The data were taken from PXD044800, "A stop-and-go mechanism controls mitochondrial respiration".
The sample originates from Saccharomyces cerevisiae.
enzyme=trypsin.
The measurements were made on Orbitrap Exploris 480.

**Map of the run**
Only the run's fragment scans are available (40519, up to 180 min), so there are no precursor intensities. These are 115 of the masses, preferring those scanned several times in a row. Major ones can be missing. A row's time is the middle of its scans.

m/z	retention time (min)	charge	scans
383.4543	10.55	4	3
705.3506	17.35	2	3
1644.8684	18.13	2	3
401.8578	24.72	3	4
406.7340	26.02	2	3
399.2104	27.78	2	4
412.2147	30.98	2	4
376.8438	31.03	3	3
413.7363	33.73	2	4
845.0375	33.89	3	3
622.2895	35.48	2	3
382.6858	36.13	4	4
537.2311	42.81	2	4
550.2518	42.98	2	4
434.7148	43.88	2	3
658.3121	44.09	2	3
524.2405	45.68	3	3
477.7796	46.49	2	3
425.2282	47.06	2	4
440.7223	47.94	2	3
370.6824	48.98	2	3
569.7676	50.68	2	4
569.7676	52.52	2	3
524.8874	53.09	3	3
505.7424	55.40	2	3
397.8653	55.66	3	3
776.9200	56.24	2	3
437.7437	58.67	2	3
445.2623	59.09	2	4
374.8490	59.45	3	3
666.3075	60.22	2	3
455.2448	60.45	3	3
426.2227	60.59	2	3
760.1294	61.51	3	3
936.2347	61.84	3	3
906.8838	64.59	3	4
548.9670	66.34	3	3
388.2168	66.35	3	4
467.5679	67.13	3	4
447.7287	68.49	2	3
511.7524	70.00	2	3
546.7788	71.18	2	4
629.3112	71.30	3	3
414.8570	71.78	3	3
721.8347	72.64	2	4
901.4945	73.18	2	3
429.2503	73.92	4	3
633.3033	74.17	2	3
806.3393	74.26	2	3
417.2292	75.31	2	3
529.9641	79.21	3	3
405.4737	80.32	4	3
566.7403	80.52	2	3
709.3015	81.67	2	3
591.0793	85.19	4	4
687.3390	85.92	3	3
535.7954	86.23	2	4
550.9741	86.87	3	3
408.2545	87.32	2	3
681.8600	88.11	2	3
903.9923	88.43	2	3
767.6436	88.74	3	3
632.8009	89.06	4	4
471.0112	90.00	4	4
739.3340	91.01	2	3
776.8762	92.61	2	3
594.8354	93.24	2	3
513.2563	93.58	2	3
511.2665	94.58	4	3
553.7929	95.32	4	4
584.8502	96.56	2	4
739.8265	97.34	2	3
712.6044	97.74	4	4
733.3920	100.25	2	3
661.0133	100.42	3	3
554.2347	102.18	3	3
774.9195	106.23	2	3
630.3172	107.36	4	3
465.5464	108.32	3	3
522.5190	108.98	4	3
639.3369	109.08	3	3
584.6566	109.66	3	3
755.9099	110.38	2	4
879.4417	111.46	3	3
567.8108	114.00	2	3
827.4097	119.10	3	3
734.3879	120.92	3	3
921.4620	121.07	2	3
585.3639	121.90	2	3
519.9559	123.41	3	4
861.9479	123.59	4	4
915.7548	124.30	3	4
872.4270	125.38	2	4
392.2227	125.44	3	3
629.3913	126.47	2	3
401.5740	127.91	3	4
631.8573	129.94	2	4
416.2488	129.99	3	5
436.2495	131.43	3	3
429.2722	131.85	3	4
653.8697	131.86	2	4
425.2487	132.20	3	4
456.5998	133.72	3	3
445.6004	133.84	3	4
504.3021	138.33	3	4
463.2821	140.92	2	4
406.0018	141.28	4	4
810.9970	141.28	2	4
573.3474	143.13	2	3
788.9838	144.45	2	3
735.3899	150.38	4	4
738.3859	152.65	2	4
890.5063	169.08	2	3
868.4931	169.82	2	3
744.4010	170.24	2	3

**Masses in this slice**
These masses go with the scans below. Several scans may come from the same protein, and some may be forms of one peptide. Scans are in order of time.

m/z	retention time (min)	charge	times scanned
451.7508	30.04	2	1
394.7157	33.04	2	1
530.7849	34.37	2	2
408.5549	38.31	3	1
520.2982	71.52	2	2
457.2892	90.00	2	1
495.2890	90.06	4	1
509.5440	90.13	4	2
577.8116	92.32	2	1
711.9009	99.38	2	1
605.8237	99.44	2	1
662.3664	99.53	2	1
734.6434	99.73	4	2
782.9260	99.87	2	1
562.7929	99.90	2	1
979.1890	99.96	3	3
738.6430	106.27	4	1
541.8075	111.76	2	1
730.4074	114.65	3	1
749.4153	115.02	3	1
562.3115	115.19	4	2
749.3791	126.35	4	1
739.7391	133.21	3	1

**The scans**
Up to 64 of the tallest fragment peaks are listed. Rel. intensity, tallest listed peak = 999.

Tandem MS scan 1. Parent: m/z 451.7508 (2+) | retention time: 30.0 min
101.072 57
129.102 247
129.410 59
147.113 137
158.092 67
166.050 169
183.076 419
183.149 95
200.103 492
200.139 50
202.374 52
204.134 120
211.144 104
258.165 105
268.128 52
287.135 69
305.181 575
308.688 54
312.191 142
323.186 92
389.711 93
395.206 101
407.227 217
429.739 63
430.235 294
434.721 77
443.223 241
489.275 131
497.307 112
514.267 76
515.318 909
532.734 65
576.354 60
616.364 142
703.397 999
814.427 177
Proposed sequence: AQSTPITGK
Estimated probability: 99%
Not ruled out: none close
Protein: ATP synthase subunit beta, mitochondrial (ATP2, P00830)
Fragment annotation: 147.113 = y1 +K | 204.134 = y2 +G | 305.181 = y3 +T | 515.318 = y5 +PI | 258.165 = y5++ | 616.364 = y6 +T | 308.688 = y6++ | 703.397 = y7 +S | 200.103 = b2 +AQ | 287.135 = b3 +S | 129.102 = y1-H2O | 497.307 = y5-H2O | 814.427 = y8-NH3 | 407.227 = y8-H2O++ | 183.076 = b2-NH3 | 183.149 = int(PI-CO) | 211.144 = int(PI) | 312.191 = int(TPI) | 101.072 = immonium Q

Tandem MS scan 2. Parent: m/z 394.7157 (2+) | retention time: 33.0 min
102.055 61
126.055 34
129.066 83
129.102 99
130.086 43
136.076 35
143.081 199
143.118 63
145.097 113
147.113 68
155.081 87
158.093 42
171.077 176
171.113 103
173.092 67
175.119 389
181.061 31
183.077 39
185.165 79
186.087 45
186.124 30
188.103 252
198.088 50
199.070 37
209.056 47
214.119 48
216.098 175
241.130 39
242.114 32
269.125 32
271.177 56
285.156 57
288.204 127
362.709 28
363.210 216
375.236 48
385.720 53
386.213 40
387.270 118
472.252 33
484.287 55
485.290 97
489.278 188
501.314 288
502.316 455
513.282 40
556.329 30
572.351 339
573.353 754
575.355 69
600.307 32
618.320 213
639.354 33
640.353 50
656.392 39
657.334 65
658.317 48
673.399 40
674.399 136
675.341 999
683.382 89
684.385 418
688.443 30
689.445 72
Proposed sequence: LGENTVR
Estimated probability: 99%
Not ruled out: none close
Protein: ATP synthase subunit beta, mitochondrial (ATP2, P00830)
Fragment annotation: 175.119 = y1 +R | 375.236 = y3 +TV | 489.278 = y4 +N | 618.320 = y5 +E | 675.341 = y6 +G | 171.113 = b2 +LG | 158.093 = y1-NH3 | 472.252 = y4-NH3 | 600.307 = y5-H2O | 657.334 = y6-H2O | 658.317 = y6-NH3 | 143.118 = a2 | 102.055 = immonium E

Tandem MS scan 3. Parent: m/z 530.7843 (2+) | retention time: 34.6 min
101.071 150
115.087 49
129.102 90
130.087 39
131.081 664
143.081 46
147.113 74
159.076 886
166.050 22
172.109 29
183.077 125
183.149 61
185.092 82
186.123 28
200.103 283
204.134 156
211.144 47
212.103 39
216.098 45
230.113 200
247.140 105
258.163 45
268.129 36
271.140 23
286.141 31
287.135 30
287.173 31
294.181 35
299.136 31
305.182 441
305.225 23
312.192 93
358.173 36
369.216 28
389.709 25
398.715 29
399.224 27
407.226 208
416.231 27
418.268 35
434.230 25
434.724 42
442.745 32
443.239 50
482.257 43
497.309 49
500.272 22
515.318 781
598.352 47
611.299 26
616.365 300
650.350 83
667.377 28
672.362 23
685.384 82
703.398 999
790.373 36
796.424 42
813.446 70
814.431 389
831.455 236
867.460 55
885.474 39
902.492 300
Compared with scan 1, this peptide measures about 158.07 Da heavier. Recurring here: that scan's y1, y2, y3, y5, y5++, y6 and y7. Moved by the same mass: that scan's b2 to 358.173 (b4 here).
Proposed sequence: SAAQSTPITGK
Estimated probability: 99%
Not ruled out: none close
Protein: ATP synthase subunit beta, mitochondrial (ATP2, P00830)
Fragment annotation: 147.113 = y1 +K | 204.134 = y2 +G | 305.182 = y3 +T | 418.268 = y4 +I | 515.318 = y5 +P | 258.163 = y5++ | 616.365 = y6 +T | 703.398 = y7 +S | 831.455 = y8 +Q | 416.231 = y8++ | 902.492 = y9 +A | 159.076 = b2 +SA | 230.113 = b3 +A | 358.173 = b4 +Q | 129.102 = y1-H2O | 130.087 = y1-NH3 | 186.123 = y2-H2O | 287.173 = y3-H2O | 497.309 = y5-H2O | 598.352 = y6-H2O | 685.384 = y7-H2O | 813.446 = y8-H2O | 814.431 = y8-NH3 | 407.226 = y8-H2O++ | 885.474 = y9-NH3 | 442.745 = y9-H2O++ | 443.239 = y9-NH3++ | 212.103 = b3-H2O | 131.081 = a2 | 115.087 = int(AA-CO) | 143.081 = int(AA) | 172.109 = int(AQ-CO) | 183.149 = int(PI-CO) | 200.103 = int(AQ) | 211.144 = int(PI) | 216.098 = int(QS) | 268.129 = int(STP-H2O) | 271.140 = int(AAQ) | 286.141 = int(STP) | 287.135 = int(AQS) | 294.181 = int(TPI-H2O) | 312.192 = int(TPI) | 369.216 = int(PITG) | 399.224 = int(STPI) | 101.071 = immonium Q

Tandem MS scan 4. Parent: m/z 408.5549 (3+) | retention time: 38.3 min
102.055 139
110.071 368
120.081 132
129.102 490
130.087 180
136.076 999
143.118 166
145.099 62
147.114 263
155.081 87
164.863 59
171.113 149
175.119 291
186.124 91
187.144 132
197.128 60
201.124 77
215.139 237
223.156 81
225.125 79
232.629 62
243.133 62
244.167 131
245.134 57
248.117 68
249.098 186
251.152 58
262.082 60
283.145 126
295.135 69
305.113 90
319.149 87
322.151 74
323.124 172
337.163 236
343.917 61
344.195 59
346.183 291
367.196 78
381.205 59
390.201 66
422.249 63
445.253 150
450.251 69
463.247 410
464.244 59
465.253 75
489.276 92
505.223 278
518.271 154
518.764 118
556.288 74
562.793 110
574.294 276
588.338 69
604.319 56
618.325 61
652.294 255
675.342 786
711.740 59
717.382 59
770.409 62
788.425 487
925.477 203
Relative to scan 2, this peptide measures about 435.23 Da heavier. The peaks in common include that scan's y1, y4, y5 and y6.
Proposed sequence: VAQHLGENTVR
Estimated probability: 99%
Not ruled out: none close
Protein: ATP synthase subunit beta, mitochondrial (ATP2, P00830)
Fragment annotation: 175.119 = y1 +R | 489.276 = y4 +NTV | 618.325 = y5 +E | 675.342 = y6 +G | 788.425 = y7 +L | 925.477 = y8 +H | 463.247 = y8++ | 562.793 = y10++ +AQ | 171.113 = b2 +VA | 770.409 = y7-H2O | 518.271 = y9-H2O++ | 518.764 = y9-NH3++ | 143.118 = a2 | 337.163 = int(AQH) | 102.055 = immonium E | 110.071 = immonium H

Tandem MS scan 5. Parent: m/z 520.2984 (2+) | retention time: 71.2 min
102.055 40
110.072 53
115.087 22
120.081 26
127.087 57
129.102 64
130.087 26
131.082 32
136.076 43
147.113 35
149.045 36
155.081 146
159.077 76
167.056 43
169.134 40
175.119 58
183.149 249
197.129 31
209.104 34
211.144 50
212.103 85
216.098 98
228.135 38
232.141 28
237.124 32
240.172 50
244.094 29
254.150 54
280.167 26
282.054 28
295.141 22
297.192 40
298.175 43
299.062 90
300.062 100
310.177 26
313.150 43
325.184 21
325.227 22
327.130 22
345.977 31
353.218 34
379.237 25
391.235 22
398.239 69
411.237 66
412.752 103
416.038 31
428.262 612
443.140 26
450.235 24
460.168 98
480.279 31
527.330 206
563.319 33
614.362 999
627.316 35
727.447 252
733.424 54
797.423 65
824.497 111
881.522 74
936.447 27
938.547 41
Proposed sequence: TGGPISVPVGR
Estimated probability: 99%
Not ruled out: none close
Protein: ATP synthase subunit beta, mitochondrial (ATP2, P00830)
Fragment annotation: 175.119 = y1 +R | 232.141 = y2 +G | 428.262 = y4 +PV | 527.330 = y5 +V | 614.362 = y6 +S | 727.447 = y7 +I | 824.497 = y8 +P | 412.752 = y8++ | 881.522 = y9 +G | 938.547 = y10 +G | 159.077 = b2 +TG | 216.098 = b3 +G | 313.150 = b4 +P | 411.237 = y4-NH3 | 295.141 = b4-H2O | 131.082 = a2 | 127.087 = int(GP-CO) | 155.081 = int(GP) | 169.134 = int(VP-CO) | 183.149 = int(PI-CO) | 197.129 = int(VP) | 211.144 = int(PI) | 212.103 = int(GGP) | 254.150 = int(PVG) | 280.167 = int(PIS-H2O) | 298.175 = int(PIS) | 325.184 = int(GGPI) | 353.218 = int(VPVG)

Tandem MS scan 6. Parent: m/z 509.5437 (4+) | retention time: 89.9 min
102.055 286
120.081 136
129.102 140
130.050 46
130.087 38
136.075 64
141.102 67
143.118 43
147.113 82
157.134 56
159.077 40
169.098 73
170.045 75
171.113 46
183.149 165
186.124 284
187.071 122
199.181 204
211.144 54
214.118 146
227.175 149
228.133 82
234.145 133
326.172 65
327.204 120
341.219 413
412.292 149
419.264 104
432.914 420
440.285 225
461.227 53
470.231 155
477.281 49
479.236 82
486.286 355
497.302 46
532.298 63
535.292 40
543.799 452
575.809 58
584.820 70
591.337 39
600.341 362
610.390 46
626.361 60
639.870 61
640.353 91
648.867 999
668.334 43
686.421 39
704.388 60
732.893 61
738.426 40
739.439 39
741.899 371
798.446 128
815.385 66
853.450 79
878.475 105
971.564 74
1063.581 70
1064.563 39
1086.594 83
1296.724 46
Proposed sequence: IINVIGEPIDERGPIK[Carbamidomethyl]SK
Estimated probability: 90%
Not ruled out: none close
Protein: ATP synthase subunit beta, mitochondrial (ATP2, P00830)
Fragment annotation: 147.113 = y1 +K | 234.145 = y2 +S | 419.264 = y3 +K[Carbamidomethyl] | 686.421 = y6 +GPI | 971.564 = y8 +ER | 486.286 = y8++ | 1086.594 = y9 +D | 543.799 = y9++ | 600.341 = y10++ +I | 1296.724 = y11 +P | 648.867 = y11++ | 432.914 = y11+++ | 741.899 = y13++ +GE | 798.446 = y14++ +I | 227.175 = b2 +II | 341.219 = b3 +N | 440.285 = b4 +V | 610.390 = b6 +IG | 739.439 = b7 +E | 129.102 = y1-H2O | 130.087 = y1-NH3 | 477.281 = y8-H2O++ | 591.337 = y10-H2O++ | 640.353 = y11-NH3++ | 704.388 = y12-H2O++ | 732.893 = y13-H2O++ | 199.181 = a2 | 412.292 = a4 | 143.118 = int(IG-CO) | 159.077 = int(GE-CO) | 171.113 = int(IG) | 183.149 = int(PI-CO) | 186.124 = int(NV-CO) | 187.071 = int(GE) | 211.144 = int(PI) | 214.118 = int(NV) | 228.133 = int(IN) | 326.172 = int(PID) | 327.204 = int(INV) | 668.334 = int(PIDERG) | 102.055 = immonium E

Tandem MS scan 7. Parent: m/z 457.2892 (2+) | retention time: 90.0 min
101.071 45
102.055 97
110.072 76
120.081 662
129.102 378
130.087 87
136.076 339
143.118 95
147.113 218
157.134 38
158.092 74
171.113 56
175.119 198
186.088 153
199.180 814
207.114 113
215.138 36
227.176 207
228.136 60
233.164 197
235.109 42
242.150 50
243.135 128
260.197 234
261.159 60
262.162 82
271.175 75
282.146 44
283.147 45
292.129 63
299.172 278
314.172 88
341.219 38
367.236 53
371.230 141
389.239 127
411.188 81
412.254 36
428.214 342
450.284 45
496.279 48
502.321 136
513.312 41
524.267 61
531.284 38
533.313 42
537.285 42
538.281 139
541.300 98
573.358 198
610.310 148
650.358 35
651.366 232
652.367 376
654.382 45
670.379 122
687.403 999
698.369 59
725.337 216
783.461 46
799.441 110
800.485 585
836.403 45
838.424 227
Proposed sequence: ILNALEIK
Estimated probability: 99%
Not ruled out: none close
Protein: ATP synthase subunit beta, mitochondrial (ATP2, P00830)
Fragment annotation: 147.113 = y1 +K | 260.197 = y2 +I | 389.239 = y3 +E | 502.321 = y4 +L | 573.358 = y5 +A | 687.403 = y6 +N | 800.485 = y7 +L | 227.176 = b2 +IL | 341.219 = b3 +N | 412.254 = b4 +A | 654.382 = b6 +LE | 129.102 = y1-H2O | 130.087 = y1-NH3 | 371.230 = y3-H2O | 670.379 = y6-NH3 | 783.461 = y7-NH3 | 199.180 = a2 | 299.172 = int(LNA) | 314.172 = int(ALE) | 428.214 = int(NALE) | 102.055 = immonium E

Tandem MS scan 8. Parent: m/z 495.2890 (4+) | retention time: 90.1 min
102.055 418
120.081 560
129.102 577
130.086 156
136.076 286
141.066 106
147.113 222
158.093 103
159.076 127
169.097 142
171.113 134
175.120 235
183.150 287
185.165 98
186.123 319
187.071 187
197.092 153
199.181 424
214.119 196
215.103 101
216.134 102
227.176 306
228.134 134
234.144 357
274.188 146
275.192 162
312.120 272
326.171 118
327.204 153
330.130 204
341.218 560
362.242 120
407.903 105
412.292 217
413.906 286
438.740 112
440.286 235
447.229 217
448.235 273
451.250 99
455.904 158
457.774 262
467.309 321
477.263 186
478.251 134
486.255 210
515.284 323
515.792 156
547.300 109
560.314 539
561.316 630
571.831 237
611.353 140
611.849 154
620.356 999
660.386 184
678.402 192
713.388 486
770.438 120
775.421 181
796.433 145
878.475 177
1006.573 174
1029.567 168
Relative to scan 6, this peptide measures about 57.02 Da lighter. Shared peaks include scan 6's b2, b3, b4, y1 and y2. Moved by the same mass, divided by the ion's charge: that scan's y3 to 362.242, y8++ to 457.774, y9 to 1029.567, y9++ to 515.284, y10++ to 571.831.
Proposed sequence: IINVIGEPIDERGPIKSK
Estimated probability: 99%
Not ruled out: none close
Protein: ATP synthase subunit beta, mitochondrial (ATP2, P00830)
Fragment annotation: 147.113 = y1 +K | 234.144 = y2 +S | 362.242 = y3 +K | 457.774 = y8++ | 1029.567 = y9 +D | 515.284 = y9++ | 571.831 = y10++ +I | 620.356 = y11++ +P | 413.906 = y11+++ | 713.388 = y13++ +GE | 227.176 = b2 +II | 341.218 = b3 +N | 440.286 = b4 +V | 611.353 = b17+++ | 129.102 = y1-H2O | 130.086 = y1-NH3 | 216.134 = y2-H2O | 611.849 = y11-NH3++ | 199.181 = a2 | 412.292 = a4 | 326.171 = int(PID) | 327.204 = int(INV) | 102.055 = immonium E

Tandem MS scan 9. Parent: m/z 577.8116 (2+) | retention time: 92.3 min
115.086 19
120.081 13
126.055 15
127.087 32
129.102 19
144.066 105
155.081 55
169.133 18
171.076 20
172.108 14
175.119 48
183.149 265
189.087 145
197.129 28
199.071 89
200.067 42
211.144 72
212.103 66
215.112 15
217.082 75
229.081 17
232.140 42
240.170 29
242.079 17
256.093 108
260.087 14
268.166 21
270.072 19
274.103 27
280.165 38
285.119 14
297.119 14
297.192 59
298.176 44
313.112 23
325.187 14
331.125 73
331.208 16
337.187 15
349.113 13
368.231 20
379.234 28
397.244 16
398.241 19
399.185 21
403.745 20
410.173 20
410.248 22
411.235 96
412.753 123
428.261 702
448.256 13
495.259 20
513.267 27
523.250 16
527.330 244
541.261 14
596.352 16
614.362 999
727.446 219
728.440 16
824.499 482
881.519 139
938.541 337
Relative to scan 5, this peptide measures about 115.03 Da heavier. Recurring here: that scan's y4, y5, y6, y7, y8, y8++, y9 and y10. Shifted by that mass: scan 5's b2 to 274.103 (b3 here), b3 to 331.125 (b4 here).
Proposed sequence: DTGGPISVPVGR
Estimated probability: 99%
Not ruled out: none close
Protein: ATP synthase subunit beta, mitochondrial (ATP2, P00830)
Fragment annotation: 175.119 = y1 +R | 232.140 = y2 +G | 331.208 = y3 +V | 428.261 = y4 +P | 527.330 = y5 +V | 614.362 = y6 +S | 727.446 = y7 +I | 824.499 = y8 +P | 412.753 = y8++ | 881.519 = y9 +G | 938.541 = y10 +G | 217.082 = b2 +DT | 274.103 = b3 +G | 331.125 = b4 +G | 541.261 = b6 +PI | 215.112 = y2-NH3 | 410.248 = y4-H2O | 411.235 = y4-NH3 | 596.352 = y6-H2O | 403.745 = y8-H2O++ | 199.071 = b2-H2O | 256.093 = b3-H2O | 313.112 = b4-H2O | 523.250 = b6-H2O | 189.087 = a2 | 513.267 = a6 | 127.087 = int(GP-CO) | 155.081 = int(GP) | 169.133 = int(VP-CO) | 183.149 = int(PI-CO) | 197.129 = int(VP) | 211.144 = int(PI) | 212.103 = int(GGP) | 268.166 = int(GPI) | 280.165 = int(PIS-H2O) | 298.176 = int(PIS) | 325.187 = int(GGPI) | 397.244 = int(PISV)

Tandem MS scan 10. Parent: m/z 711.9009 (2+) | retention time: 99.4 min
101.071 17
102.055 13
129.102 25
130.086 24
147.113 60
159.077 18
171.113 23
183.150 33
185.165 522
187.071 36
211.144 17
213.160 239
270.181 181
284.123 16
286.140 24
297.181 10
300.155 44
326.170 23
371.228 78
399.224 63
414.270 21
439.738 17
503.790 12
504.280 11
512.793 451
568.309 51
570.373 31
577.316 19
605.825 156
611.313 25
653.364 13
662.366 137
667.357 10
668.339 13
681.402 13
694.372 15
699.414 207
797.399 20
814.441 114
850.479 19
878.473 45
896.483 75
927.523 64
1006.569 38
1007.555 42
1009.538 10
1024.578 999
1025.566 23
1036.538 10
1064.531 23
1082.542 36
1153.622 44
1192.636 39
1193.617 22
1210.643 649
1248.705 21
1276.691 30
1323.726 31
Proposed sequence: VIGEPIDERGPIK
Estimated probability: 99%
Not ruled out: none close
Protein: ATP synthase subunit beta, mitochondrial (ATP2, P00830)
Fragment annotation: 147.113 = y1 +K | 414.270 = y4 +GPI | 570.373 = y5 +R | 699.414 = y6 +E | 814.441 = y7 +D | 927.523 = y8 +I | 1024.578 = y9 +P | 512.793 = y9++ | 1153.622 = y10 +E | 577.316 = y10++ | 1210.643 = y11 +G | 605.825 = y11++ | 1323.726 = y12 +I | 662.366 = y12++ | 213.160 = b2 +VI | 270.181 = b3 +G | 399.224 = b4 +E | 1009.538 = b9 | 1276.691 = b12 +GPI | 129.102 = y1-H2O | 130.086 = y1-NH3 | 681.402 = y6-H2O | 1006.569 = y9-H2O | 1007.555 = y9-NH3 | 503.790 = y9-H2O++ | 504.280 = y9-NH3++ | 568.309 = y10-H2O++ | 1192.636 = y11-H2O | 1193.617 = y11-NH3 | 653.364 = y12-H2O++ | 185.165 = a2 | 371.228 = a4 | 159.077 = int(GE-CO) | 171.113 = int(IG) | 183.150 = int(PI-CO) | 187.071 = int(GE) | 211.144 = int(PI) | 284.123 = int(GEP) | 300.155 = int(IGE) | 326.170 = int(PID) | 611.313 = int(PIDER) | 668.339 = int(PIDERG) | 102.055 = immonium E

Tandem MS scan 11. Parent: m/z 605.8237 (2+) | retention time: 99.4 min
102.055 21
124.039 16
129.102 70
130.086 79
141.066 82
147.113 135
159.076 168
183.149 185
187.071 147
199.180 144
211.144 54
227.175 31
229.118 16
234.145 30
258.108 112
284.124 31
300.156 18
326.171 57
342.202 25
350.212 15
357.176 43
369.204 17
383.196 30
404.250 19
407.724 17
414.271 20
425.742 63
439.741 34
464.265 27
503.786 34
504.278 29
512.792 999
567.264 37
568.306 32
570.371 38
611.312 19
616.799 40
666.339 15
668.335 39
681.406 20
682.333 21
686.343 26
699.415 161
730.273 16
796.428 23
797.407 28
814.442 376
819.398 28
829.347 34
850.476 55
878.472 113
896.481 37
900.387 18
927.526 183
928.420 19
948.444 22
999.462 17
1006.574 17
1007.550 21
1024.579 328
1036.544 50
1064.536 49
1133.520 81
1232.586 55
Relative to scan 10, the neutral mass is about 212.15 Da lighter. Recurring here: scan 10's y1, y4, y5, y6, y7, y8, y9 and y9++. Moved by the same mass: that scan's b4 to 187.071 (b2 here), b12 to 1064.536 (b10 here).
Proposed sequence: GEPIDERGPIK
Estimated probability: 99%
Not ruled out: none close
Protein: ATP synthase subunit beta, mitochondrial (ATP2, P00830)
Fragment annotation: 147.113 = y1 +K | 414.271 = y4 +GPI | 570.371 = y5 +R | 699.415 = y6 +E | 350.212 = y6++ | 814.442 = y7 +D | 407.724 = y7++ | 927.526 = y8 +I | 464.265 = y8++ | 1024.579 = y9 +P | 512.792 = y9++ | 187.071 = b2 +GE | 284.124 = b3 +P | 1064.536 = b10 | 129.102 = y1-H2O | 130.086 = y1-NH3 | 681.406 = y6-H2O | 796.428 = y7-H2O | 1006.574 = y9-H2O | 1007.550 = y9-NH3 | 503.786 = y9-H2O++ | 504.278 = y9-NH3++ | 568.306 = y10-H2O++ | 159.076 = a2 | 1036.544 = a10 | 183.149 = int(PI-CO) | 211.144 = int(PI) | 229.118 = int(ID) | 326.171 = int(PID) | 611.312 = int(PIDER) | 668.335 = int(PIDERG) | 102.055 = immonium E

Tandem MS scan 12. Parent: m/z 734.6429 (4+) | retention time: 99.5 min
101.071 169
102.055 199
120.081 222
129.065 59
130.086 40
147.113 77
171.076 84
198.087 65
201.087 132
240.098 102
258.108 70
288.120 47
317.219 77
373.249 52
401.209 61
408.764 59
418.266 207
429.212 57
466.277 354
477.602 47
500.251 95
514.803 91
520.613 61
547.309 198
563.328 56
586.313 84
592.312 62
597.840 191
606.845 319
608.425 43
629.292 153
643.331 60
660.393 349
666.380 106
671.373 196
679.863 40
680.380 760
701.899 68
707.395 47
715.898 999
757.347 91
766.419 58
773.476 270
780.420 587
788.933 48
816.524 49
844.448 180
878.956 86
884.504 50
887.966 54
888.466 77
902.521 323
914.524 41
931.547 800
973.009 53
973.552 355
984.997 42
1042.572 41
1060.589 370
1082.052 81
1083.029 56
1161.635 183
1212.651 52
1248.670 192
Proposed sequence: LRKPIHADPPSFAEQSTSAEILETGIK
Estimated probability: 99%
Not ruled out: none close
Protein: ATP synthase subunit beta, mitochondrial (ATP2, P00830)
Fragment annotation: 147.113 = y1 +K | 317.219 = y3 +GI | 418.266 = y4 +T | 547.309 = y5 +E | 660.393 = y6 +L | 773.476 = y7 +I | 902.521 = y8 +E | 973.552 = y9 +A | 1060.589 = y10 +S | 1161.635 = y11 +T | 1248.670 = y12 +S | 608.425 = b5 | 373.249 = b6++ +H | 816.524 = b7 +A | 408.764 = b7++ | 931.547 = b8 +D | 466.277 = b8++ | 514.803 = b9++ +P | 563.328 = b10++ +P | 606.845 = b11++ +S | 680.380 = b12++ +F | 715.898 = b13++ +A | 477.602 = b13+++ | 780.420 = b14++ +E | 520.613 = b14+++ | 844.448 = b15++ +Q | 887.966 = b16++ +S | 592.312 = b16+++ | 1082.052 = b20++ | 130.086 = y1-NH3 | 884.504 = y8-H2O | 1042.572 = y10-H2O | 679.863 = y13-H2O++ | 914.524 = b8-NH3 | 597.840 = b11-H2O++ | 671.373 = b12-H2O++ | 878.956 = b16-H2O++ | 973.009 = b18-H2O++ | 201.087 = int(AE) | 240.098 = int(EQ-H2O) | 258.108 = int(EQ) | 288.120 = int(SAE) | 429.212 = int(PPSF) | 500.251 = int(PPSFA) | 629.292 = int(PPSFAE) | 101.071 = immonium Q | 102.055 = immonium E | 120.081 = immonium F | 888.466 = b16++ iso1

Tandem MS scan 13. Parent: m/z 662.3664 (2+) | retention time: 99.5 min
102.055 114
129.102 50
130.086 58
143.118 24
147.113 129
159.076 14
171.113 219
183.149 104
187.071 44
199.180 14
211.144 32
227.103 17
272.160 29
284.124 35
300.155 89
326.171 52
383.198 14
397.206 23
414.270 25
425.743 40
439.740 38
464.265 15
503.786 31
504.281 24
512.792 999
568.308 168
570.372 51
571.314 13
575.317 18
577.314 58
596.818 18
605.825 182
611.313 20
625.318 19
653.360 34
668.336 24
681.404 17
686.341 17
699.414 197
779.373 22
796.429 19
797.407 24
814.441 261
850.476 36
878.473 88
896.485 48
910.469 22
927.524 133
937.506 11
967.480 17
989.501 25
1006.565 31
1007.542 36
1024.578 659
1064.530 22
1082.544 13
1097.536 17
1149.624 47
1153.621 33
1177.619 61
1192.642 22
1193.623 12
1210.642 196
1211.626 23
Relative to scan 10, the neutral mass is about 99.07 Da lighter. Shared peaks include that scan's y7, y8, y9, y9++, y10, y10++, y11 and y11++. Shifted by that mass: scan 10's b3 to 171.113 (b2 here), b4 to 300.155 (b3 here), b9 to 910.469 (b8 here), b12 to 1177.619 (b11 here).
Proposed sequence: IGEPIDERGPIK
Estimated probability: 99%
Not ruled out: none close
Protein: ATP synthase subunit beta, mitochondrial (ATP2, P00830)
Fragment annotation: 147.113 = y1 +K | 414.270 = y4 +GPI | 570.372 = y5 +R | 699.414 = y6 +E | 814.441 = y7 +D | 927.524 = y8 +I | 464.265 = y8++ | 1024.578 = y9 +P | 512.792 = y9++ | 1153.621 = y10 +E | 577.314 = y10++ | 1210.642 = y11 +G | 605.825 = y11++ | 171.113 = b2 +IG | 300.155 = b3 +E | 397.206 = b4 +P | 625.318 = b6 +ID | 910.469 = b8 +ER | 967.480 = b9 +G | 1064.530 = b10 +P | 1177.619 = b11 +I | 129.102 = y1-H2O | 130.086 = y1-NH3 | 681.404 = y6-H2O | 796.429 = y7-H2O | 797.407 = y7-NH3 | 1006.565 = y9-H2O | 1007.542 = y9-NH3 | 503.786 = y9-H2O++ | 504.281 = y9-NH3++ | 568.308 = y10-H2O++ | 1193.623 = y11-NH3 | 596.818 = y11-H2O++ | 143.118 = a2 | 272.160 = a3 | 1149.624 = a11 | 653.360 = parent-H2O++ | 159.076 = int(GE-CO) | 183.149 = int(PI-CO) | 187.071 = int(GE) | 211.144 = int(PI) | 227.103 = int(EP) | 284.124 = int(GEP) | 326.171 = int(PID) | 611.313 = int(PIDER) | 668.336 = int(PIDERG) | 102.055 = immonium E

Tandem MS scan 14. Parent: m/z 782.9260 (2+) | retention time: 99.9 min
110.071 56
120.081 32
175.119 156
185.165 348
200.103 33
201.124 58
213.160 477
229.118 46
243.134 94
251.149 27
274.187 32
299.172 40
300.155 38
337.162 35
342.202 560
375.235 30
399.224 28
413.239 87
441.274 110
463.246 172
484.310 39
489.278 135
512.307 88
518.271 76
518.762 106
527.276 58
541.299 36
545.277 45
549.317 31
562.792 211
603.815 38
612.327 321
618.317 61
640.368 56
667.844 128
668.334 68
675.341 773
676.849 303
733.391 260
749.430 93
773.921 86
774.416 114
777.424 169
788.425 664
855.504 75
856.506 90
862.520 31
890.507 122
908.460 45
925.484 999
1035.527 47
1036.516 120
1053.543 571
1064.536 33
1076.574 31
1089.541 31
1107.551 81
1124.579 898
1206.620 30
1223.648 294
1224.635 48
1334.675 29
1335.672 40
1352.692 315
Compared with scan 4, this peptide measures about 341.19 Da heavier. Recurring here: scan 4's y1, y4, y5, y6, y7, y8, y8++ and y10++. Moved by the same mass: that scan's b2 to 512.307 (b5 here).
Proposed sequence: VLEVAQHLGENTVR
Estimated probability: 99%
Not ruled out: none close
Protein: ATP synthase subunit beta, mitochondrial (ATP2, P00830)
Fragment annotation: 175.119 = y1 +R | 274.187 = y2 +V | 375.235 = y3 +T | 489.278 = y4 +N | 618.317 = y5 +E | 675.341 = y6 +G | 788.425 = y7 +L | 925.484 = y8 +H | 463.246 = y8++ | 1053.543 = y9 +Q | 527.276 = y9++ | 1124.579 = y10 +A | 562.792 = y10++ | 1223.648 = y11 +V | 612.327 = y11++ | 1352.692 = y12 +E | 676.849 = y12++ | 733.391 = y13++ +L | 213.160 = b2 +VL | 342.202 = b3 +E | 441.274 = b4 +V | 512.307 = b5 +A | 640.368 = b6 +Q | 777.424 = b7 +H | 890.507 = b8 +L | 1076.574 = b10 +GE | 908.460 = y8-NH3 | 1035.527 = y9-H2O | 1036.516 = y9-NH3 | 518.271 = y9-H2O++ | 518.762 = y9-NH3++ | 1107.551 = y10-NH3 | 1206.620 = y11-NH3 | 603.815 = y11-NH3++ | 1334.675 = y12-H2O | 1335.672 = y12-NH3 | 667.844 = y12-H2O++ | 668.334 = y12-NH3++ | 185.165 = a2 | 484.310 = a5 | 749.430 = a7 | 773.921 = parent-H2O++ | 774.416 = parent-NH3++ | 200.103 = int(AQ) | 201.124 = int(TV) | 229.118 = int(EV) | 243.134 = int(LE) | 251.149 = int(HL) | 299.172 = int(VAQ) | 300.155 = int(EVA) | 337.162 = int(AQH) | 413.239 = int(LEVA) | 110.071 = immonium H

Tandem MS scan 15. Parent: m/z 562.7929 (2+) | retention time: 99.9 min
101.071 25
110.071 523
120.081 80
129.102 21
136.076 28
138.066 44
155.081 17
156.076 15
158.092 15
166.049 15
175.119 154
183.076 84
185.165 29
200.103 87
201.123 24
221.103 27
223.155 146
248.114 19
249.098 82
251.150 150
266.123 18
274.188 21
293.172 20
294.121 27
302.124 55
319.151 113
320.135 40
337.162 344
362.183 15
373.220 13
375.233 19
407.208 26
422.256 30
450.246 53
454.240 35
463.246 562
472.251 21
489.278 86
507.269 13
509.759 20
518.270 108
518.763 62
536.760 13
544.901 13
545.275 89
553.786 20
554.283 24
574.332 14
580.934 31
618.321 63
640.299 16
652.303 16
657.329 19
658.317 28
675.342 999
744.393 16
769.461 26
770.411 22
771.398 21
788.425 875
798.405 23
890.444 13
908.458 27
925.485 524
Compared with scan 4, this peptide measures about 99.07 Da lighter. Shared peaks include that scan's y1, y4, y5, y6, y7, y8 and y8++.
Proposed sequence: AQHLGENTVR
Estimated probability: 99%
Not ruled out: none close
Protein: ATP synthase subunit beta, mitochondrial (ATP2, P00830)
Fragment annotation: 175.119 = y1 +R | 274.188 = y2 +V | 375.233 = y3 +T | 489.278 = y4 +N | 618.321 = y5 +E | 675.342 = y6 +G | 788.425 = y7 +L | 925.485 = y8 +H | 463.246 = y8++ | 200.103 = b2 +AQ | 337.162 = b3 +H | 450.246 = b4 +L | 507.269 = b5 +G | 158.092 = y1-NH3 | 472.251 = y4-NH3 | 657.329 = y6-H2O | 658.317 = y6-NH3 | 770.411 = y7-H2O | 771.398 = y7-NH3 | 908.458 = y8-NH3 | 454.240 = y8-H2O++ | 518.270 = y9-H2O++ | 518.763 = y9-NH3++ | 183.076 = b2-NH3 | 319.151 = b3-H2O | 320.135 = b3-NH3 | 553.786 = parent-H2O++ | 554.283 = parent-NH3++ | 201.123 = int(TV) | 223.155 = int(HL-CO) | 251.150 = int(HL) | 266.123 = int(QH) | 101.071 = immonium Q | 110.071 = immonium H

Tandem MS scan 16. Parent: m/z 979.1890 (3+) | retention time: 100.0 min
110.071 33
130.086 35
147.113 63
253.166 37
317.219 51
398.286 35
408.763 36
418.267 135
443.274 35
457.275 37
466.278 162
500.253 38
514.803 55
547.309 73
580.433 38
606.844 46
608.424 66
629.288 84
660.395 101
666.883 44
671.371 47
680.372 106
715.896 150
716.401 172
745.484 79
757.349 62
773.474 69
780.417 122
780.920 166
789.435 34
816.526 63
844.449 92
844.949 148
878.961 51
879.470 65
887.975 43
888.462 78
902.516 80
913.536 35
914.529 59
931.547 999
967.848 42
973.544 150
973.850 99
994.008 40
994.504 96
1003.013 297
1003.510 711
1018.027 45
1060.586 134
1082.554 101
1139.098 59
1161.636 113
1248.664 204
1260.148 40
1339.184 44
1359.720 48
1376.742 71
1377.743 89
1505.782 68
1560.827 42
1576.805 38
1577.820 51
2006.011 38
The same neutral mass as scan 12, at another charge and at about the same time. Shared peaks include scan 12's y5, y6, y7, y8, y9, y10, y11 and y12.
Proposed sequence: LRKPIHADPPSFAEQSTSAEILETGIK
Estimated probability: 99%
Not ruled out: none close
Protein: ATP synthase subunit beta, mitochondrial (ATP2, P00830)
Fragment annotation: 147.113 = y1 +K | 317.219 = y3 +GI | 418.267 = y4 +T | 547.309 = y5 +E | 660.395 = y6 +L | 773.474 = y7 +I | 902.516 = y8 +E | 973.544 = y9 +A | 1060.586 = y10 +S | 1161.636 = y11 +T | 1248.664 = y12 +S | 1376.742 = y13 +Q | 1505.782 = y14 +E | 1576.805 = y15 +A | 1003.013 = y19++ | 398.286 = b3 +LRK | 608.424 = b5 +PI | 745.484 = b6 +H | 816.526 = b7 +A | 408.763 = b7++ | 931.547 = b8 +D | 466.278 = b8++ | 514.803 = b9++ +P | 606.844 = b11++ +PS | 680.372 = b12++ +F | 715.896 = b13++ +A | 780.417 = b14++ +E | 844.449 = b15++ +Q | 887.975 = b16++ +S | 130.086 = y1-NH3 | 1359.720 = y13-NH3 | 994.008 = y19-H2O++ | 994.504 = y19-NH3++ | 253.166 = b2-NH3 | 913.536 = b8-H2O | 914.529 = b8-NH3 | 457.275 = b8-H2O++ | 671.371 = b12-H2O++ | 878.961 = b16-H2O++ | 580.433 = a5 | 500.253 = int(PPSFA) | 629.288 = int(PPSFAE) | 110.071 = immonium H | 716.401 = b13++ iso1 | 780.920 = b14++ iso1 | 844.949 = b15++ iso1 | 879.470 = b16-H2O++ iso1 | 1377.743 = y13 iso1 | 1577.820 = y15 iso1

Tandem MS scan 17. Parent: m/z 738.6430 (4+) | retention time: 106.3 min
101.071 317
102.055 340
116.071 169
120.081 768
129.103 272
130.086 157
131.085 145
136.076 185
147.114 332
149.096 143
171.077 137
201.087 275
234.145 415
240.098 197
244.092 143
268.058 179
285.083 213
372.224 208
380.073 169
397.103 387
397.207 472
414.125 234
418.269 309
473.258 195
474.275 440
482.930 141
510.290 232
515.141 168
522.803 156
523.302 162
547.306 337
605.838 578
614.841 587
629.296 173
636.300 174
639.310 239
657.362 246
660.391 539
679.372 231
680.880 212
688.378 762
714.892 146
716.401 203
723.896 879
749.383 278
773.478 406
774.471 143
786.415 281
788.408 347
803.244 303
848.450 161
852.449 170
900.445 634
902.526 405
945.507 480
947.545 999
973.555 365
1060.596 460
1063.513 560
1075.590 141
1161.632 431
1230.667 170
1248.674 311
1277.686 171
Relative to scan 16, the neutral mass is about 16.00 Da heavier. The peaks in common include scan 16's y5, y6, y7, y8, y9, y10, y11 and y12. Moved by the same mass, divided by the ion's charge: scan 16's b8 to 947.545, b8++ to 474.275, b9++ to 522.803, b11++ to 614.841, b12++ to 688.378.
Proposed sequence: LRKPIH[Oxidation]ADPPSFAEQSTSAEILETGIK
Estimated probability: 50%
Not ruled out: LRKP[Oxidation]IHADPPSFAEQSTSAEILETGIK 20%
Positional isomers that this scan does not fully resolve.
Protein: ATP synthase subunit beta, mitochondrial (ATP2, P00830), if the peptide is right
Fragment annotation, assuming the first: 147.114 = y1 +K | 418.269 = y4 +TGI | 547.306 = y5 +E | 660.391 = y6 +L | 773.478 = y7 +I | 902.526 = y8 +E | 973.555 = y9 +A | 1060.596 = y10 +S | 1161.632 = y11 +T | 1248.674 = y12 +S | 947.545 = b8 | 474.275 = b8++ | 522.803 = b9++ +P | 614.841 = b11++ +PS | 688.378 = b12++ +F | 723.896 = b13++ +A | 482.930 = b13+++ | 788.408 = b14++ +E | 852.449 = b15++ +Q | 129.103 = y1-H2O | 130.086 = y1-NH3 | 1230.667 = y12-H2O | 605.838 = b11-H2O++ | 679.372 = b12-H2O++ | 714.892 = b13-H2O++ | 201.087 = int(AE) | 629.296 = int(PPSFAE) | 101.071 = immonium Q | 102.055 = immonium E | 120.081 = immonium F | 523.302 = b9++ iso1

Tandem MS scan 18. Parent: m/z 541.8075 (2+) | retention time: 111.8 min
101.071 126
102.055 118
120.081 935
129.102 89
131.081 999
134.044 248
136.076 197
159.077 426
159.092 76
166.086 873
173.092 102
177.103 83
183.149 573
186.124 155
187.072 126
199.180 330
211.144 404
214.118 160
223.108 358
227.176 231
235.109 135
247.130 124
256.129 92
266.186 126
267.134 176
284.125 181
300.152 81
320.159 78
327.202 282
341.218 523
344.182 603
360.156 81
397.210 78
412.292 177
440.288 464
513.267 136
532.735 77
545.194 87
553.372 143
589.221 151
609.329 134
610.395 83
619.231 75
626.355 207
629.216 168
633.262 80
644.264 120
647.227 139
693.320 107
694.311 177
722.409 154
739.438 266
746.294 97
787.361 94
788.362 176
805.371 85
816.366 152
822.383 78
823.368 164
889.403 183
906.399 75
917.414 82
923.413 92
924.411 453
Compared with scan 8, this peptide measures about 895.53 Da lighter. Recurring here: that scan's b2, b3 and b4. Moved by the same mass: that scan's y9 to 134.044 (y1 here).
Proposed sequence: IINVIGEPID
Estimated probability: 99%
Not ruled out: none close
Protein: ATP synthase subunit beta, mitochondrial (ATP2, P00830)
Fragment annotation: 134.044 = y1 +D | 247.130 = y2 +I | 344.182 = y3 +P | 227.176 = b2 +II | 341.218 = b3 +N | 440.288 = b4 +V | 553.372 = b5 +I | 610.395 = b6 +G | 739.438 = b7 +E | 722.409 = b7-NH3 | 199.180 = a2 | 412.292 = a4 | 284.125 = int(GEP) | 327.202 = int(INV) | 397.210 = int(IGEP) | 102.055 = immonium E

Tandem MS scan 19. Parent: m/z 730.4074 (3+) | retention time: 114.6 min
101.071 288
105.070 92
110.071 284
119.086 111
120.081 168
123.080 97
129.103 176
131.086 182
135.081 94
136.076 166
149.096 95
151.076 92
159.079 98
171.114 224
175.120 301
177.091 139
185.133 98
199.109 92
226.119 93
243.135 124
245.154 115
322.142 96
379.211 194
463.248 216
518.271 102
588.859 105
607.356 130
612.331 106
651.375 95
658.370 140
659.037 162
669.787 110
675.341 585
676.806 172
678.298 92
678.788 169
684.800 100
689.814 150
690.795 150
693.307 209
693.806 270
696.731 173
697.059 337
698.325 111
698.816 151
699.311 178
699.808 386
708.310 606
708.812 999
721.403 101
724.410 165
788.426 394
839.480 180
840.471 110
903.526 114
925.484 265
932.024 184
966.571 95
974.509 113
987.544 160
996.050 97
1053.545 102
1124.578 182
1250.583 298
Relative to scan 14, this peptide measures about 624.36 Da heavier. Recurring here: scan 14's y1, y6, y7, y8, y8++, y9, y10 and y11++. Moved by the same mass: that scan's b3 to 966.571 (b9 here).
Proposed sequence: TPQGKLVLEVAQHLGENTVR
Estimated probability: 99%
Not ruled out: none close
Protein: ATP synthase subunit beta, mitochondrial (ATP2, P00830)
Fragment annotation: 175.120 = y1 +R | 675.341 = y6 | 788.426 = y7 +L | 925.484 = y8 +H | 463.248 = y8++ | 1053.545 = y9 +Q | 1124.578 = y10 +A | 612.331 = y11++ +V | 839.480 = y15++ | 903.526 = y16++ +K | 932.024 = y17++ +G | 996.050 = y18++ +Q | 199.109 = b2 +TP | 966.571 = b9 | 518.271 = y9-H2O++ | 987.544 = y18-NH3++ | 607.356 = b6-H2O | 171.114 = a2 | 724.410 = parent-H2O+++ | 379.211 = int(QHL) | 101.071 = immonium Q | 110.071 = immonium H

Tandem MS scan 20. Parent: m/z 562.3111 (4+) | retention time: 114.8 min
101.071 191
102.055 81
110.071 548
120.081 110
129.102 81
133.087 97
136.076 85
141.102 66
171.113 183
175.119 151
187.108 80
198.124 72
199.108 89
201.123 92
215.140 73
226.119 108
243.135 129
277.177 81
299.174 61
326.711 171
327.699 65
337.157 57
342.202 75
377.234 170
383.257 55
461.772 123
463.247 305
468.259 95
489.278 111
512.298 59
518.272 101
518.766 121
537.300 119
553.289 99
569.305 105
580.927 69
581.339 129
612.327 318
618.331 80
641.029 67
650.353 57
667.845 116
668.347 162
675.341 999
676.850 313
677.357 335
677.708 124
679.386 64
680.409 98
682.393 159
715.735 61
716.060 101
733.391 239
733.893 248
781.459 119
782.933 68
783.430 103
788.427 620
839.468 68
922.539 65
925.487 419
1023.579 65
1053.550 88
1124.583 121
Compared with scan 19, the neutral mass is about 57.01 Da heavier. The peaks in common include scan 19's y6, y7, y8, y8++, y9, y10, y11++ and y15++. Moved by the same mass: that scan's b9 to 1023.579.
Proposed sequence: TPQGK[Carbamidomethyl]LVLEVAQHLGENTVR
Estimated probability: 70%
Not ruled out: none close
Protein: ATP synthase subunit beta, mitochondrial (ATP2, P00830), if the peptide is right
Fragment annotation: 175.119 = y1 +R | 489.278 = y4 +NTV | 675.341 = y6 +GE | 788.427 = y7 +L | 925.487 = y8 +H | 463.247 = y8++ | 1053.550 = y9 +Q | 1124.583 = y10 +A | 612.327 = y11++ +V | 676.850 = y12++ +E | 733.391 = y13++ +L | 782.933 = y14++ +V | 839.468 = y15++ +L | 715.735 = y19+++ | 199.108 = b2 +TP | 569.305 = b5 +QGK[Carbamidomethyl] | 682.393 = b6 +L | 781.459 = b7 +V | 1023.579 = b9 +LE | 512.298 = b9++ | 518.272 = y9-H2O++ | 518.766 = y9-NH3++ | 667.845 = y12-H2O++ | 171.113 = a2 | 299.174 = a3 | 198.124 = int(PQ-CO) | 201.123 = int(TV) | 215.140 = int(LE-CO) | 226.119 = int(PQ) | 243.135 = int(LE) | 342.202 = int(VLE) | 468.259 = int(PQGK[Carbamidomethyl]) | 581.339 = int(PQGK[Carbamidomethyl]L) | 680.409 = int(PQGK[Carbamidomethyl]LV) | 101.071 = immonium Q | 102.055 = immonium E | 110.071 = immonium H | 668.347 = y12-H2O++ iso1 | 677.357 = y12++ iso1 | 733.893 = y13++ iso1 | 783.430 = y14++ iso1

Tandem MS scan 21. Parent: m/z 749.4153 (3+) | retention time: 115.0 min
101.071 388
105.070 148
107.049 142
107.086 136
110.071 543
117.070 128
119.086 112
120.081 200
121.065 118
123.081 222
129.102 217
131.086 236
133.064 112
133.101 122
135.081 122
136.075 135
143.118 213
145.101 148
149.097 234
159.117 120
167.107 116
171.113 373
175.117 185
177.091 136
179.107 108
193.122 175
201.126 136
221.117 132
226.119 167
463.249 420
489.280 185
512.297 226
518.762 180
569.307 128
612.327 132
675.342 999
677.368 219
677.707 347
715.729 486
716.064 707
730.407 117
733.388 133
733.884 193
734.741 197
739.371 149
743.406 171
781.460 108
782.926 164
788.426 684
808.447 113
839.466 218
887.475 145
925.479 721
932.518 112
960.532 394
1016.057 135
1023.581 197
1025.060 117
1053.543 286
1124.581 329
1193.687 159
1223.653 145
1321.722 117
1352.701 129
Compared with scan 19, this peptide measures about 57.02 Da heavier. Shared peaks include that scan's y6, y7, y8, y8++, y9, y10, y11++ and y15++. Shifted by that mass, divided by the ion's charge: scan 19's b9 to 1023.581, y17++ to 960.532.
Proposed sequence: TPQGK[Carbamidomethyl]LVLEVAQHLGENTVR
Estimated probability: 70%
Not ruled out: none close
Protein: ATP synthase subunit beta, mitochondrial (ATP2, P00830), if the peptide is right
Fragment annotation: 175.117 = y1 +R | 489.280 = y4 +NTV | 675.342 = y6 +GE | 788.426 = y7 +L | 925.479 = y8 +H | 463.249 = y8++ | 1053.543 = y9 +Q | 1124.581 = y10 +A | 1223.653 = y11 +V | 612.327 = y11++ | 1352.701 = y12 +E | 733.388 = y13++ +L | 782.926 = y14++ +V | 839.466 = y15++ +L | 960.532 = y17++ +GK[Carbamidomethyl] | 715.729 = y19+++ +PQ | 569.307 = b5 | 781.460 = b7 +LV | 1023.581 = b9 +LE | 512.297 = b9++ | 1193.687 = b11 +VA | 1321.722 = b12 +Q | 518.762 = y9-NH3++ | 1016.057 = y18-NH3++ | 171.113 = a2 | 743.406 = parent-H2O+++ | 226.119 = int(PQ) | 101.071 = immonium Q | 110.071 = immonium H | 716.064 = y19+++ iso1 | 733.884 = y13++ iso1

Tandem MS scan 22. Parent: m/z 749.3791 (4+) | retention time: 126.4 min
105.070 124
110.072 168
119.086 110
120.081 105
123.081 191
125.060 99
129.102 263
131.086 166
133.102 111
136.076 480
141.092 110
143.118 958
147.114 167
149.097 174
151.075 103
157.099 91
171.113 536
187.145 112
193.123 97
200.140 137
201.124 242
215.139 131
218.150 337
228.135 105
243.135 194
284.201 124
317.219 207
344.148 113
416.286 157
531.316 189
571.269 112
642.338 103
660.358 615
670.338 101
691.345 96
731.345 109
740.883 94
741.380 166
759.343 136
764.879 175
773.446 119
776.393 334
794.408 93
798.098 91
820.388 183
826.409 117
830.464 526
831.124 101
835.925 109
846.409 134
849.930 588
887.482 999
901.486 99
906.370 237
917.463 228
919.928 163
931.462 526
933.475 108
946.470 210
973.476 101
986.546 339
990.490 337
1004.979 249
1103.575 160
Proposed sequence: AILEGKYDNIPEHAFYM[Oxidation]VGGIEDVVAK
Estimated probability: 99%
Not ruled out: none close
Protein: a variant or close relative of ATP synthase subunit beta, mitochondrial (ATP2, P00830)
Fragment annotation: 147.114 = y1 +K | 218.150 = y2 +A | 317.219 = y3 +V | 416.286 = y4 +V | 531.316 = y5 +D | 660.358 = y6 +E | 773.446 = y7 +I | 830.464 = y8 +G | 887.482 = y9 +G | 986.546 = y10 +V | 826.409 = y15++ | 740.883 = b13++ | 776.393 = b14++ +A | 849.930 = b15++ +F | 931.462 = b16++ +Y | 1004.979 = b17++ +M[Oxidation] | 129.102 = y1-H2O | 200.140 = y2-H2O | 201.124 = y2-NH3 | 642.338 = y6-H2O | 143.118 = int(GI-CO) | 157.099 = int(VG) | 171.113 = int(GI) | 215.139 = int(LE-CO) | 228.135 = int(NI) | 243.135 = int(LE) | 344.148 = int(EDV) | 110.072 = immonium H | 120.081 = immonium F | 136.076 = immonium Y | 741.380 = b13++ iso1

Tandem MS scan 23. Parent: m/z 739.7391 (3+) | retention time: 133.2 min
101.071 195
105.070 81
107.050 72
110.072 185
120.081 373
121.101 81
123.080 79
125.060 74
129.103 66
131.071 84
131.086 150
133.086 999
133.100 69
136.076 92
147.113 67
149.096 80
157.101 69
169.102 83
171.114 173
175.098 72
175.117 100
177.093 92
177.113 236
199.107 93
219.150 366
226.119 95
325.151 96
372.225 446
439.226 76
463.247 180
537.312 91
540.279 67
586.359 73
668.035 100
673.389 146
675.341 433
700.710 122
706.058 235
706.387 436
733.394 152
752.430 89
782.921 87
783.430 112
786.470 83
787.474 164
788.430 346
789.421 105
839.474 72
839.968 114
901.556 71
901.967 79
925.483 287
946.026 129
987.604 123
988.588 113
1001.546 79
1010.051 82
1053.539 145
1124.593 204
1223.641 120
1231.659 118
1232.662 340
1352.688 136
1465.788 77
Relative to scan 19, the neutral mass is about 28.00 Da heavier. The peaks in common include scan 19's y1, y6, y7, y8, y8++, y9, y10 and y15++. Shifted by that mass, divided by the ion's charge: scan 19's y17++ to 946.026, y18++ to 1010.051.
Proposed sequence: TPQGK[Formyl]LVLEVAQHLGENTVR
Estimated probability: 90%
Not ruled out: none close
Protein: ATP synthase subunit beta, mitochondrial (ATP2, P00830)
Fragment annotation: 175.117 = y1 +R | 675.341 = y6 | 788.430 = y7 +L | 925.483 = y8 +H | 463.247 = y8++ | 1053.539 = y9 +Q | 1124.593 = y10 +A | 1223.641 = y11 +V | 1352.688 = y12 +E | 1465.788 = y13 +L | 733.394 = y13++ | 782.921 = y14++ +V | 839.474 = y15++ +L | 946.026 = y17++ +GK[Formyl] | 1010.051 = y18++ +Q | 706.058 = y19+++ +P | 199.107 = b2 +TP | 540.279 = b5 +QGK[Formyl] | 752.430 = b7 +LV | 1001.546 = y18-NH3++ | 706.387 = b13-H2O++ | 171.114 = a2 | 439.226 = int(PQGK[Formyl]) | 101.071 = immonium Q | 110.072 = immonium H | 783.430 = y14++ iso1 | 839.968 = y15++ iso1

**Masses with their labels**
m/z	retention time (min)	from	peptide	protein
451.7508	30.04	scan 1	AQSTPITGK	ATP2
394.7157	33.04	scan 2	LGENTVR	ATP2
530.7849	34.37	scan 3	SAAQSTPITGK	ATP2
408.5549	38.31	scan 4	VAQHLGENTVR	ATP2
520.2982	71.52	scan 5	TGGPISVPVGR	ATP2
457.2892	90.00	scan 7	ILNALEIK	ATP2
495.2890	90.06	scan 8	IINVIGEPIDERGPIKSK	ATP2
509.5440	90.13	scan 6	IINVIGEPIDERGPIK[Carbamidomethyl]SK	ATP2
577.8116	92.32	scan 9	DTGGPISVPVGR	ATP2
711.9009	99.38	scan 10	VIGEPIDERGPIK	ATP2
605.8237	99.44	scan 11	GEPIDERGPIK	ATP2
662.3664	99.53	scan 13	IGEPIDERGPIK	ATP2
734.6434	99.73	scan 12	LRKPIHADPPSFAEQSTSAEILETGIK	ATP2
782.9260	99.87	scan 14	VLEVAQHLGENTVR	ATP2
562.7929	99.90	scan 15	AQHLGENTVR	ATP2
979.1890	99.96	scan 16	LRKPIHADPPSFAEQSTSAEILETGIK	ATP2
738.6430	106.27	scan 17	LRKPIH[Oxidation]ADPPSFAEQSTSAEILETGIK (uncertain)	ATP2, if the peptide is right
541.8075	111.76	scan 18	IINVIGEPID	ATP2
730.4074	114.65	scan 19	TPQGKLVLEVAQHLGENTVR	ATP2
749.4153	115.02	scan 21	TPQGK[Carbamidomethyl]LVLEVAQHLGENTVR (uncertain)	ATP2, if the peptide is right
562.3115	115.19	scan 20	TPQGK[Carbamidomethyl]LVLEVAQHLGENTVR (uncertain)	ATP2, if the peptide is right
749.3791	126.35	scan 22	AILEGKYDNIPEHAFYM[Oxidation]VGGIEDVVAK	a variant or close relative of ATP2
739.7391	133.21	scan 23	TPQGK[Formyl]LVLEVAQHLGENTVR	ATP2

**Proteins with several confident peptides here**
- Scans 1, 2, 3, 4, 5, 6, 7, 8, 9, 10, 11, 12, 13, 14, 15, 16, 18, 19, 22 and 23: 17 peptides of ATP synthase subunit beta, mitochondrial (ATP2, P00830) or of its close relatives. Scans 17, 20 and 21 may belong here too.